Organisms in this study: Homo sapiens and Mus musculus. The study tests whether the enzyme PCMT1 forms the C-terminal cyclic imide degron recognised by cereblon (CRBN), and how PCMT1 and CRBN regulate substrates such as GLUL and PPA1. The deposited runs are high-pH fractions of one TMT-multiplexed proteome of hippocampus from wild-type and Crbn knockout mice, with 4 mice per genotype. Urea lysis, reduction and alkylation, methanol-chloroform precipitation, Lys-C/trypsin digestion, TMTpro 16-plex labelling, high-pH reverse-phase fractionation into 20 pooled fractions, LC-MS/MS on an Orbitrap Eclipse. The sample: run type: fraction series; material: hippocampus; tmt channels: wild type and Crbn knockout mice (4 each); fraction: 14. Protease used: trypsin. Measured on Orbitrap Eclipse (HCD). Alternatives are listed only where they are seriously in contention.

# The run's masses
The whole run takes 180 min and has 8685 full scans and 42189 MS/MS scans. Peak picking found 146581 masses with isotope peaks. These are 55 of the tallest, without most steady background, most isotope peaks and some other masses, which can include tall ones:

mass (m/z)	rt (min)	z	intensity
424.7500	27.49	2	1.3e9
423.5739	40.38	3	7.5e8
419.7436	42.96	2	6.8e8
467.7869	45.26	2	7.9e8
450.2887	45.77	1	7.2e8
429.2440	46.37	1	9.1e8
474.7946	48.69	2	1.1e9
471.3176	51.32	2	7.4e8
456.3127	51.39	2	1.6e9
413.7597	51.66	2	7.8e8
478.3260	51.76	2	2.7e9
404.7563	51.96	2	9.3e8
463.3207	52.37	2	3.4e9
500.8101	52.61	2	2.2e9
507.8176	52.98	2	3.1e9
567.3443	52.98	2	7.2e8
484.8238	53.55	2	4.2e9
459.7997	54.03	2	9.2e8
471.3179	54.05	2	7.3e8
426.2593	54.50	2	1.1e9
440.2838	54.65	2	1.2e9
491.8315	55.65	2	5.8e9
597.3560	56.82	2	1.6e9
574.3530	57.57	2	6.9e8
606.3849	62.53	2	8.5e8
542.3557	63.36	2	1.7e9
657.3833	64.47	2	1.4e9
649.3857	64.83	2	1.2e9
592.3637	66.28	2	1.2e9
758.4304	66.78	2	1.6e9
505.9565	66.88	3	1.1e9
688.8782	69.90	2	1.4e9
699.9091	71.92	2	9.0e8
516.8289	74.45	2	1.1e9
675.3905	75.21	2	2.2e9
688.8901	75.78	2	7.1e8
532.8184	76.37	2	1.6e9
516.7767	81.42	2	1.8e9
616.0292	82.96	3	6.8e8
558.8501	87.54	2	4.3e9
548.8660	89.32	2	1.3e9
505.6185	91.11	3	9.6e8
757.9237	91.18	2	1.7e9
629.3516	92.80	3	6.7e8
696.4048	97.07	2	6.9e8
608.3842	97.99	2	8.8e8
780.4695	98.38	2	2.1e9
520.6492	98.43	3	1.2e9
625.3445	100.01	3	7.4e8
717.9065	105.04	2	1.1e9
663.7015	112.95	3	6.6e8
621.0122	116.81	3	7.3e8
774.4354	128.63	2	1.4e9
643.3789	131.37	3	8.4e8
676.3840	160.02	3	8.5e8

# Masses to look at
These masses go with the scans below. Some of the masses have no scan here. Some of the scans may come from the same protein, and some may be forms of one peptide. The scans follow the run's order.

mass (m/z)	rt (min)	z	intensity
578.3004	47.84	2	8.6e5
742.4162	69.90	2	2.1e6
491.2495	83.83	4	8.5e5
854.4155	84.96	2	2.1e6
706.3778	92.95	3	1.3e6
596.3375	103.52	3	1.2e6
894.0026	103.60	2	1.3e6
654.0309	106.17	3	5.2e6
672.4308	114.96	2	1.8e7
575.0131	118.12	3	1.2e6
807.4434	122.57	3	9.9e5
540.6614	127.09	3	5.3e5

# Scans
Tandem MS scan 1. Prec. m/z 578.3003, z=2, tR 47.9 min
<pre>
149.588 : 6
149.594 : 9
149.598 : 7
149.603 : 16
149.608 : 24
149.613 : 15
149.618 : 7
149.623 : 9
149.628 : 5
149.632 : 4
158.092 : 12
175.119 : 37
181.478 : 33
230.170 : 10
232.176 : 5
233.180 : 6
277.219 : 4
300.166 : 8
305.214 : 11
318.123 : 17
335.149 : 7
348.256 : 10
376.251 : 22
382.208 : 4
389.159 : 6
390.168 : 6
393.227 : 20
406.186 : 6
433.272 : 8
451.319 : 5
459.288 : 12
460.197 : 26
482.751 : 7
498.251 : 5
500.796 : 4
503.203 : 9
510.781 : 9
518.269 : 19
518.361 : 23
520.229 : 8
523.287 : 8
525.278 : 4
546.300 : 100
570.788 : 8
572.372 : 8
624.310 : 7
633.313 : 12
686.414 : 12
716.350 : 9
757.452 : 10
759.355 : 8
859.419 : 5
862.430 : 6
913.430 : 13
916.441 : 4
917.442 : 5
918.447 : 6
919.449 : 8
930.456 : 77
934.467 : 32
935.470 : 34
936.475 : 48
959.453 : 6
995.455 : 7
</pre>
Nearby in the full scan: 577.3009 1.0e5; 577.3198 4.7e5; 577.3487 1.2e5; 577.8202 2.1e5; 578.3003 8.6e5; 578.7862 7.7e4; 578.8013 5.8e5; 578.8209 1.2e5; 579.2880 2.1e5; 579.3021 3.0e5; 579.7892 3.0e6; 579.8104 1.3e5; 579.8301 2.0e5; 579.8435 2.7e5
Likeliest peptide: [TMTpro]-AM[Oxidation]INAC[Carbamidomethyl]R
Confidence: firm
Source protein: Oxysterol-binding protein 1 (Osbp, Q3B7Z2) (or a close relative)
Peaks accounted for: y1 (175.119), y2 (335.149), y3 (406.186), y4 (520.229), y5 (633.313), b1 (376.251), b2 (523.287), y1-NH3 (158.092), y2-NH3 (318.123), y3-NH3 (389.159), y4-NH3 (503.203), y6-CH4SO (716.350), b2-CH4SO (459.288), b3-CH4SO (572.372), b4-CH4SO (686.414), b5-CH4SO (757.452), a1 (348.256), p-CH4SO^2+ (546.300), whole tag (305.214)

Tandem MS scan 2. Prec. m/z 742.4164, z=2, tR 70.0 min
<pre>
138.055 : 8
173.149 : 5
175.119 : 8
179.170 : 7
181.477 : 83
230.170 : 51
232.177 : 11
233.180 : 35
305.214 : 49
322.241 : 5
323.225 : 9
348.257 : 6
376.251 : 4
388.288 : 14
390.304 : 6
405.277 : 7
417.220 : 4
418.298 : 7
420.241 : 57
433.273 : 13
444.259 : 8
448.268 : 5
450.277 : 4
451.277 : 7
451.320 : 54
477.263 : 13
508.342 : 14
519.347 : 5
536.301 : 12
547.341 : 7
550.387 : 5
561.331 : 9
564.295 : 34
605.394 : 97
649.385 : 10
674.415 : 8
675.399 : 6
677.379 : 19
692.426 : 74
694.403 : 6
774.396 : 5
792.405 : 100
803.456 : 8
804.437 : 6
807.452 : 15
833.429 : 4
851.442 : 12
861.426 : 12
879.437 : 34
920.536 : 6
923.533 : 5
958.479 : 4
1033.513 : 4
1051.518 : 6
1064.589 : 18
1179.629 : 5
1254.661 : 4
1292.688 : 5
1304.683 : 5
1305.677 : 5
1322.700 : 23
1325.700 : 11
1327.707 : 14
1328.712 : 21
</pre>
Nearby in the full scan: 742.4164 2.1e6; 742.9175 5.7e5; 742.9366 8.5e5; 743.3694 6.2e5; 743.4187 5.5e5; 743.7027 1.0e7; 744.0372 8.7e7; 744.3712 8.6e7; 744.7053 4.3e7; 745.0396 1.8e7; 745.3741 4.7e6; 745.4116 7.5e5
Likeliest peptide: [TMTpro]-N[Deamidated]GSLDSPGK[TMTpro]
Confidence: firm
Source protein: Nuclear migration protein nudC (Nudc, O35685)
Peaks accounted for: y1 (451.320), y2 (508.342), y3 (605.394), y4 (692.426), y5 (807.452), y6 (920.536), y8 (1064.589), b1 (420.241), b2 (477.263), b3 (564.295), b4 (677.379), b5 (792.405), b6 (879.437), b8 (1033.513), y4-H2O (674.415), y4-NH3 (675.399), b5-H2O (774.396), b6-H2O (861.426), b7-H2O (958.479), a3 (536.301), a4 (649.385), a6 (851.442), whole tag (305.214)

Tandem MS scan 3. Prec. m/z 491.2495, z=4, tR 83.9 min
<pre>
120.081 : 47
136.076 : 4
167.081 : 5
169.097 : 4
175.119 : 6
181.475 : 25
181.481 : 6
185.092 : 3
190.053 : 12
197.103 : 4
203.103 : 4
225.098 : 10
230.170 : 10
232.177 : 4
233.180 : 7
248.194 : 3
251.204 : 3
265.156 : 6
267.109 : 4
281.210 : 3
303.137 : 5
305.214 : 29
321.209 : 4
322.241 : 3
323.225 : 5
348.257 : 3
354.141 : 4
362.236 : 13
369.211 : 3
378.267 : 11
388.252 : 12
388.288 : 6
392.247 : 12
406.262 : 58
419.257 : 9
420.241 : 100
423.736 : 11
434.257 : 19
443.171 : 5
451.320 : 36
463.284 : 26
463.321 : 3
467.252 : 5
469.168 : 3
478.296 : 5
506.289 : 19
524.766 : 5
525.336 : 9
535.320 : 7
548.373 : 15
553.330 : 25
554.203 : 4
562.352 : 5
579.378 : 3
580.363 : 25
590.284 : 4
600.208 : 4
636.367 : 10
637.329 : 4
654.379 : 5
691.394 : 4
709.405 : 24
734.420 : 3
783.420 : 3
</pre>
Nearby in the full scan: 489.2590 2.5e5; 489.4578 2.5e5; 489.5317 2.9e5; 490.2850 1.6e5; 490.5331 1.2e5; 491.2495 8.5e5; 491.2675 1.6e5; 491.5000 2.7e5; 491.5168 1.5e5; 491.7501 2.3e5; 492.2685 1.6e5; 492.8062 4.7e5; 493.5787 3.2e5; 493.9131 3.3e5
Likeliest peptide: [TMTpro]-TFTEMDSHEEK[TMTpro]
Confidence: firm
Source protein: Coatomer subunit delta (Arcn1, Q5XJY5)
Peaks accounted for: y1 (451.320), y2 (580.363), y3 (709.405), y4^2+ (423.736), y5^2+ (467.252), y6^2+ (524.766), y7^2+ (590.284), b1 (406.262), b2 (553.330), b3 (654.379), b4 (783.420), y2-H2O (562.352), y3-H2O (691.394), b2-H2O (535.320), b3-H2O (636.367), a1 (378.267), a2 (525.336), internal SHE (354.141), internal DSHE (469.168), imm. F (120.081), whole tag (305.214)

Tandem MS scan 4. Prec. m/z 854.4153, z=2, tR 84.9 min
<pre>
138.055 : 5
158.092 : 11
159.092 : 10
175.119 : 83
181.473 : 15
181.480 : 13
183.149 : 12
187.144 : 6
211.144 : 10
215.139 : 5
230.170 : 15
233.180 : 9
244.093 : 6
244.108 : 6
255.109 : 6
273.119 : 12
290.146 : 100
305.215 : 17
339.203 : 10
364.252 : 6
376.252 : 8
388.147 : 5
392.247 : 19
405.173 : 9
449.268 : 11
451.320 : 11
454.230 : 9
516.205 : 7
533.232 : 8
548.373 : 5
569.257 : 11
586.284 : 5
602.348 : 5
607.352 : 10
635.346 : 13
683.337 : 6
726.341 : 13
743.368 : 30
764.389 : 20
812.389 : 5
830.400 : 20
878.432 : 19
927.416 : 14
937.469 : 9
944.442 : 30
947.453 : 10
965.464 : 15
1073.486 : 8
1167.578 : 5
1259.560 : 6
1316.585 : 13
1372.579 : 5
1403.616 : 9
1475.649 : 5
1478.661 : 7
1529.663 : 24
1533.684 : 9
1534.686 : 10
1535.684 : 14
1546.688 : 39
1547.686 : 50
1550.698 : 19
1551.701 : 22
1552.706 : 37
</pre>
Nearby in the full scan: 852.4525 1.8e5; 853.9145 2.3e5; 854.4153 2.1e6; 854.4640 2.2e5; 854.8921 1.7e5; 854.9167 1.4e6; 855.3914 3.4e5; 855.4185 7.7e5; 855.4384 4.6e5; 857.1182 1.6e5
Likeliest peptide: [TMTpro]-SGWENSPLQDDR
Confidence: firm
Source protein: Catenin delta-2 (Ctnnd2, O35927)
Peaks accounted for: y1 (175.119), y2 (290.146), y3 (405.173), y4 (533.232), y6 (743.368), y7 (830.400), y8 (944.442), y9 (1073.486), y10 (1259.560), y11 (1316.585), b1 (392.247), b2 (449.268), b3 (635.346), b4 (764.389), b5 (878.432), b6 (965.464), y1-NH3 (158.092), y2-NH3 (273.119), y3-NH3 (388.147), y4-NH3 (516.205), y6-NH3 (726.341), y7-H2O (812.389), y8-NH3 (927.416), b6-H2O (947.453), a1 (364.252), a3 (607.352), a6 (937.469), internal PL-CO (183.149), internal PL (211.144), internal EN (244.093), internal GW (244.108), internal PLQ (339.203), internal PLQD (454.230), internal PLQDD (569.257), imm. W (159.092), whole tag (305.215)

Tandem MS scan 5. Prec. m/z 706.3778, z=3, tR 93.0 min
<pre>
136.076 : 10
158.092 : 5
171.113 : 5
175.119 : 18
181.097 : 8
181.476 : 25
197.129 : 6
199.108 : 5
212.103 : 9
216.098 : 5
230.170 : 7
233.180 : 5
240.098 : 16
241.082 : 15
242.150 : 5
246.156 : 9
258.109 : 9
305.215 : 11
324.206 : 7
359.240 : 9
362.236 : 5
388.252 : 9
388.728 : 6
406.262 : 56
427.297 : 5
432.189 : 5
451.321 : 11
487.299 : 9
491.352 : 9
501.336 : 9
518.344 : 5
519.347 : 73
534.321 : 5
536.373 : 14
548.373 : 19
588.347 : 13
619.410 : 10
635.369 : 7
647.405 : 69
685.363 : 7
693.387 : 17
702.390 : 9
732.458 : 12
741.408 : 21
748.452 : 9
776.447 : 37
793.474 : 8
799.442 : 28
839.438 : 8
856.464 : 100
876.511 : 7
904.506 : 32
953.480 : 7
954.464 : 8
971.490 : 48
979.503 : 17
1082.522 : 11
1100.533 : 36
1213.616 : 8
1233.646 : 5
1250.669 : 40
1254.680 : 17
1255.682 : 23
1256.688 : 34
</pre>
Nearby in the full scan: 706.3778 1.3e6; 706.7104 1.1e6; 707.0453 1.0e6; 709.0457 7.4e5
Likeliest peptide: [TMTpro]-TLQEQLEN[Deamidated]GPNTQLAR
Confidence: firm
Source protein: Ribosome-binding protein 1 (Rrbp1, Q99PL5)
Peaks accounted for: y1 (175.119), y2 (246.156), y3 (359.240), y4 (487.299), y5 (588.347), y6 (702.390), y7 (799.442), y8 (856.464), y9 (971.490), y10 (1100.533), y11 (1213.616), b1 (406.262), b2 (519.347), b3 (647.405), b4 (776.447), b5 (904.506), y1-NH3 (158.092), y6-NH3 (685.363), y8-NH3 (839.438), y9-H2O (953.480), y9-NH3 (954.464), y10-H2O (1082.522), b2-H2O (501.336), a2 (491.352), a3 (619.410), a4 (748.452), a5 (876.511), internal PN (212.103), internal NT (216.098), internal QE-H2O (240.098), internal LQ (242.150), internal QE (258.109), whole tag (305.215)

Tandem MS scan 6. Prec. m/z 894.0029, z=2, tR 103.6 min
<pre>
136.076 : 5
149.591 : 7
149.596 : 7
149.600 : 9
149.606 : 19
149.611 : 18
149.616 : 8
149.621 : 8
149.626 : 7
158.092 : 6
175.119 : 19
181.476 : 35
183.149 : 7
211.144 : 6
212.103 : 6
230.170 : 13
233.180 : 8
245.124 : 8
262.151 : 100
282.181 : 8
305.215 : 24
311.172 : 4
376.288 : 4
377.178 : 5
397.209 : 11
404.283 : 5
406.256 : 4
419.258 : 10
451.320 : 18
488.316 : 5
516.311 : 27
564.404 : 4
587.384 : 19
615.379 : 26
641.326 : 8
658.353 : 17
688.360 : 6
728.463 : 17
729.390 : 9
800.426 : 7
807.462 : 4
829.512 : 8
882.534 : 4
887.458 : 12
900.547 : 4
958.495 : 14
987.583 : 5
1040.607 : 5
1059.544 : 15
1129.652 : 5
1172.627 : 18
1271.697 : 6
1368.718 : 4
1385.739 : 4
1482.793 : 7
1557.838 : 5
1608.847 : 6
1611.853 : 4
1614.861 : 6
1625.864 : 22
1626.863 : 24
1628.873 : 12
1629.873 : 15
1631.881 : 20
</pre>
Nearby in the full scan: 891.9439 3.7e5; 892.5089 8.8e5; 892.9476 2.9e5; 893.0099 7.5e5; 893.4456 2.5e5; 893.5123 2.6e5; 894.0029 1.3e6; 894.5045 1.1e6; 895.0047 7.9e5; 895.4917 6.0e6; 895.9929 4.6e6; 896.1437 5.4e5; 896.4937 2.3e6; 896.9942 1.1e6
Likeliest peptide: [TMTpro]-PNVLTASAAPLADSR
Confidence: firm
Source protein: Protein phosphatase 1 regulatory subunit 12C (Ppp1r12c, Q3UMT1)
Peaks accounted for: y1 (175.119), y2 (262.151), y3 (377.178), y6 (658.353), y7 (729.390), y8 (800.426), y9 (887.458), y10 (958.495), y11 (1059.544), y12 (1172.627), y13 (1271.697), y14 (1385.739), b2 (516.311), b3 (615.379), b4 (728.463), b5 (829.512), b6 (900.547), b7 (987.583), b9 (1129.652), y1-NH3 (158.092), y2-NH3 (245.124), y6-NH3 (641.326), y14-NH3 (1368.718), b6-H2O (882.534), b8-H2O (1040.607), a2 (488.316), a3 (587.384), internal PL-CO (183.149), internal PL (211.144), internal APL (282.181), internal PLAD (397.209), whole tag (305.215)

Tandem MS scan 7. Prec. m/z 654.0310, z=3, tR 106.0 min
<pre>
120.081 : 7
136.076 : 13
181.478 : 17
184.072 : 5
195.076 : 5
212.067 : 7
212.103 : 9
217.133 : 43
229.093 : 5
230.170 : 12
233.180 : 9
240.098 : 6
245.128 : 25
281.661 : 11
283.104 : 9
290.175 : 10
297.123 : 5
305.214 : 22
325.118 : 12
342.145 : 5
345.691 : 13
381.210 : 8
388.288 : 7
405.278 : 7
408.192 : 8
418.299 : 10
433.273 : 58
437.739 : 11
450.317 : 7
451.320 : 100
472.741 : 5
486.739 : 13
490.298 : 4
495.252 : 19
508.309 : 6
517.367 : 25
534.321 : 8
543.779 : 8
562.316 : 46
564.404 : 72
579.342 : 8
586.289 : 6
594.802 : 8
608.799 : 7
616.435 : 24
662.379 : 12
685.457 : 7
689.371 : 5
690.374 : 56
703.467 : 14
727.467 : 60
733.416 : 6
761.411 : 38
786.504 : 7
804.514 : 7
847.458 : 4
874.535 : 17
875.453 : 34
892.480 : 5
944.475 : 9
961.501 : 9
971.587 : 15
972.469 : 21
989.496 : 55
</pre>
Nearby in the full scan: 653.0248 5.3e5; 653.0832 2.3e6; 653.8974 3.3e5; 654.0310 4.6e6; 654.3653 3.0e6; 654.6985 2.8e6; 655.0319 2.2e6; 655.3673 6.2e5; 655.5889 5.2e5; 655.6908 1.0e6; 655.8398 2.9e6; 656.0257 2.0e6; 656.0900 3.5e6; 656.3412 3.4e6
Likeliest peptide: [TMTpro]-QEQANNPFYIK[TMTpro]
Confidence: firm
Source protein: AP-3 complex subunit delta-1 (Ap3d1, O54774)
Peaks accounted for: y1 (451.320), y2 (564.404), y3 (727.467), y4 (874.535), y5 (971.587), b1 (433.273), b2 (562.316), b3 (690.374), b4 (761.411), b5 (875.453), b6 (989.496), b6-NH3 (972.469), a1 (405.278), a2 (534.321), a3 (662.379), a4 (733.416), a5 (847.458), a6 (961.501), internal NP (212.103), internal PF-CO (217.133), internal NN (229.093), internal PF (245.128), internal PFY (408.192), imm. F (120.081), imm. Y (136.076), whole tag (305.214)

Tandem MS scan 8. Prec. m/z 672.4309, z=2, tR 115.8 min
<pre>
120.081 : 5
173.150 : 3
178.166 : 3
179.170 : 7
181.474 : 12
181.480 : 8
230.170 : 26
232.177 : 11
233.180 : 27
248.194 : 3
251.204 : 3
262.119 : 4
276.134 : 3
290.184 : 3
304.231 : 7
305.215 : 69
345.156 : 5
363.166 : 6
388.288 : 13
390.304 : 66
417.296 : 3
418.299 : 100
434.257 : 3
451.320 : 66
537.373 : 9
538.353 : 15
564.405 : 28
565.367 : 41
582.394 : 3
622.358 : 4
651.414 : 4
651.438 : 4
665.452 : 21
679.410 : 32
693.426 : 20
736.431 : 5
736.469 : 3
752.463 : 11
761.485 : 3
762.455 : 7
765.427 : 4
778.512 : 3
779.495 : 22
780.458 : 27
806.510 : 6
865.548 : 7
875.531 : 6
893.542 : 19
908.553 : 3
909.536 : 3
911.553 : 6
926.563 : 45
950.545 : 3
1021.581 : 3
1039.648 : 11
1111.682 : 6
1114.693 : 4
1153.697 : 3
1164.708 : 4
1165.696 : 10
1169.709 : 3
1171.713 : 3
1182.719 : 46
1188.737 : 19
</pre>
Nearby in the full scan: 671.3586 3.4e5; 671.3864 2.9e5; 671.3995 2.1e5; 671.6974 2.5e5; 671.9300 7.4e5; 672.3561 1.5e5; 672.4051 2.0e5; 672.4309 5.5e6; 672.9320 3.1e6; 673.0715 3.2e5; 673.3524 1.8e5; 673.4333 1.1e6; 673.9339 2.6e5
Likeliest peptide: unassigned

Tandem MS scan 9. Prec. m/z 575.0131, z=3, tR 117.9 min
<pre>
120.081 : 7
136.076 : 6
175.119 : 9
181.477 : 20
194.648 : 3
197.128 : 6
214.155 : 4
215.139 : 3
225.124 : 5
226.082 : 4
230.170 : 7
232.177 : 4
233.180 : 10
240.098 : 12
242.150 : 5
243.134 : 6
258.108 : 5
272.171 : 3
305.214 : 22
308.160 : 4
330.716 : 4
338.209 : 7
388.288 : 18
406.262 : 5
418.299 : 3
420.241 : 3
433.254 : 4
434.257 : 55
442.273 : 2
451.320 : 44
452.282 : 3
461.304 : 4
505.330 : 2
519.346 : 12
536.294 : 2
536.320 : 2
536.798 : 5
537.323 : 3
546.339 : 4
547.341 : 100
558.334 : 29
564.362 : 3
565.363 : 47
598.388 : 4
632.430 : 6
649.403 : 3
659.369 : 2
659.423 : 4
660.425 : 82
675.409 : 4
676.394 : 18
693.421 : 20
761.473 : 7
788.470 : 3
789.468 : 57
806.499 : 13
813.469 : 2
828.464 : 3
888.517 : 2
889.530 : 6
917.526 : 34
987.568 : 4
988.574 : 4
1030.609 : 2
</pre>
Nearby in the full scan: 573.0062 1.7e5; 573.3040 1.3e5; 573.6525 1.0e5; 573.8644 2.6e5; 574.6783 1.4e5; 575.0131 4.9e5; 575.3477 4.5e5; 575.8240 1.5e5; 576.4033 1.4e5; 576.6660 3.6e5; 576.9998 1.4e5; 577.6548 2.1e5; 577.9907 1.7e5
Likeliest peptide: [TMTpro]-ELIEQLQNK[TMTpro]
Confidence: good
Source protein: Stress-induced-phosphoprotein 1 (Stip1, Q60864) (or a close relative)
Peaks accounted for: y1 (451.320), y2 (565.363), y3 (693.421), y4 (806.499), b1 (434.257), b2 (547.341), b3 (660.425), b4 (789.468), b5 (917.526), b6 (1030.609), y3-H2O (675.409), y3-NH3 (676.394), a1 (406.262), a2 (519.346), a3 (632.430), a4 (761.473), a5 (889.530), internal QL-CO (214.155), internal IE-CO (215.139), internal IE-H2O (225.124), internal EQ-H2O (240.098), internal QL (242.150), internal IE (243.134), internal EQ (258.108), whole tag (305.214)

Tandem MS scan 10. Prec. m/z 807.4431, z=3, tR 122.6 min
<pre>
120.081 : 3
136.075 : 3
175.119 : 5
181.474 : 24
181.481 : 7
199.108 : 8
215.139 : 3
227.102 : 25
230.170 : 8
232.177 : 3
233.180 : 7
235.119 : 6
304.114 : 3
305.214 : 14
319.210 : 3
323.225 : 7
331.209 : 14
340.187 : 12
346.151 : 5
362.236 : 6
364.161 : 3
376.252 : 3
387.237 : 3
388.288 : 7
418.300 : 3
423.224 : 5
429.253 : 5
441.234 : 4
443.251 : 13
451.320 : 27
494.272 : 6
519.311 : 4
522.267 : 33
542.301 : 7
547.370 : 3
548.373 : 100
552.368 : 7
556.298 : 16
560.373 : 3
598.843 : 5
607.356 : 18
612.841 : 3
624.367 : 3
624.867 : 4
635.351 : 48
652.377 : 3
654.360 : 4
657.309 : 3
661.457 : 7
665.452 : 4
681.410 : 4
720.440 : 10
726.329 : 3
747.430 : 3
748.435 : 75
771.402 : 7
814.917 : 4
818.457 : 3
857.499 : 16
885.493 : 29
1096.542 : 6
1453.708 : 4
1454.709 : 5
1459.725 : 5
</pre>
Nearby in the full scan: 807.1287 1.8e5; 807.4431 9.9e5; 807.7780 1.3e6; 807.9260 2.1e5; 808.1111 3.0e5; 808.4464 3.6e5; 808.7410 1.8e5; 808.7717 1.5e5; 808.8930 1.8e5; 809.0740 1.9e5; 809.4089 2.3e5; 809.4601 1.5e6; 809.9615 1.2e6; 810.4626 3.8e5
Likeliest peptide: [TMTpro]-GC[Carbamidomethyl]ILHPELTTDSMIPK[TMTpro]
Confidence: firm
Source protein: Ganglioside-induced differentiation-associated protein 1-like 1 (Gdap1l1, Q8VE33)
Peaks accounted for: y1 (451.320), y2 (548.373), y3 (661.457), b1 (362.236), b2 (522.267), b3 (635.351), b4 (748.435), b5 (885.493), b5^2+ (443.251), b7^2+ (556.298), b8^2+ (612.841), b11^2+ (771.402), b12^2+ (814.917), b9-H2O^2+ (654.360), a2 (494.272), a3 (607.356), a4 (720.440), a5 (857.499), internal PE-CO (199.108), internal LT (215.139), internal PE (227.102), internal HP (235.119), internal TDS (304.114), internal PEL (340.187), internal HPE-H2O (346.151), internal HPE (364.161), internal PELT (441.234), internal PELTTD (657.309), whole tag (305.214)

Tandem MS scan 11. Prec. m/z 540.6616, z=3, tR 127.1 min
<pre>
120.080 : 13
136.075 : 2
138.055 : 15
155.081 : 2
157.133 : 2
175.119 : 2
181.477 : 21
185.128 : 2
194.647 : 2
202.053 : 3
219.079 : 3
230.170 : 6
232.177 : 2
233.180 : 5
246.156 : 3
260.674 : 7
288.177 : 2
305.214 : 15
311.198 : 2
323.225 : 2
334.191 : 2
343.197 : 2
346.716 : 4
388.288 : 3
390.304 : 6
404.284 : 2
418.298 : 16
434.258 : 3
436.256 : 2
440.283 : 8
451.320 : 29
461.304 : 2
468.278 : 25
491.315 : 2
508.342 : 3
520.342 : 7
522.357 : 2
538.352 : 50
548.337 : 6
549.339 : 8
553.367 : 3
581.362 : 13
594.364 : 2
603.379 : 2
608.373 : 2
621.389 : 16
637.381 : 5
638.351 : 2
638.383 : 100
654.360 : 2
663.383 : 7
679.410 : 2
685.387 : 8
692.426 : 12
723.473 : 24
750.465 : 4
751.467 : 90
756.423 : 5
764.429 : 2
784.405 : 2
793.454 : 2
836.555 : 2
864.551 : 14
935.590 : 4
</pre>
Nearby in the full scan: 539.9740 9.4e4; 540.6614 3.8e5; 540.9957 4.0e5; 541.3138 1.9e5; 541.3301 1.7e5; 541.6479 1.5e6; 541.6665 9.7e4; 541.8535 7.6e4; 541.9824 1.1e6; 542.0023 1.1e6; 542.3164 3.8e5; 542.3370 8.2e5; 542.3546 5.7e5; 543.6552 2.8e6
Likeliest peptide: [TMTpro]-YLGLLAM[Oxidation]SK[TMTpro]
Confidence: firm
Source protein: AP-3 complex subunit delta-1 (Ap3d1, O54774)
Peaks accounted for: y1 (451.320), y2 (538.352), y3 (685.387), y3^2+ (343.197), y4 (756.423), b1 (468.278), b2 (581.362), b3 (638.383), b4 (751.467), b5 (864.551), b6 (935.590), y2-H2O (520.342), y2-H2O^2+ (260.674), y3-CH4SO (621.389), y3-CH4SO^2+ (311.198), y3-H2O^2+ (334.191), y4-CH4SO (692.426), a1 (440.283), a2 (553.367), a4 (723.473), a5 (836.555), internal LA-CO (157.133), internal LA (185.128), internal AM[Oxidation] (219.079), imm. Y (136.075), whole tag (305.214)

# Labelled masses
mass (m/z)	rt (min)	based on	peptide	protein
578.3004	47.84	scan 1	[TMTpro]-AM[Oxidation]INAC[Carbamidomethyl]R	Osbp (or a close relative)
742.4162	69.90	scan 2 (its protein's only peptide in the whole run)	[TMTpro]-N[Deamidated]GSLDSPGK[TMTpro]	Nudc (rests on one peptide)
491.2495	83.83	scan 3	[TMTpro]-TFTEMDSHEEK[TMTpro]	Arcn1
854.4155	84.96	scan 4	[TMTpro]-SGWENSPLQDDR	Ctnnd2
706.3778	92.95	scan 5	[TMTpro]-TLQEQLEN[Deamidated]GPNTQLAR	Rrbp1
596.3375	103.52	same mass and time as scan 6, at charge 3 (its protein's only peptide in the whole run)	[TMTpro]-PNVLTASAAPLADSR	Ppp1r12c (rests on one peptide)
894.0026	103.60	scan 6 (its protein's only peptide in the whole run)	[TMTpro]-PNVLTASAAPLADSR	Ppp1r12c (rests on one peptide)
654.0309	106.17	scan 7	[TMTpro]-QEQANNPFYIK[TMTpro]	Ap3d1
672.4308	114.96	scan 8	no label	-
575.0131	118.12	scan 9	[TMTpro]-ELIEQLQNK[TMTpro]	Stip1 (or a close relative)
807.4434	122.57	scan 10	[TMTpro]-GC[Carbamidomethyl]ILHPELTTDSMIPK[TMTpro]	Gdap1l1
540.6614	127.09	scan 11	[TMTpro]-YLGLLAM[Oxidation]SK[TMTpro]	Ap3d1

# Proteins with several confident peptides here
- Scans 7 and 11: 2 peptides of AP-3 complex subunit delta-1 (Ap3d1, O54774). These scans cover residues 321-329 and 674-684 of its 1199 residues.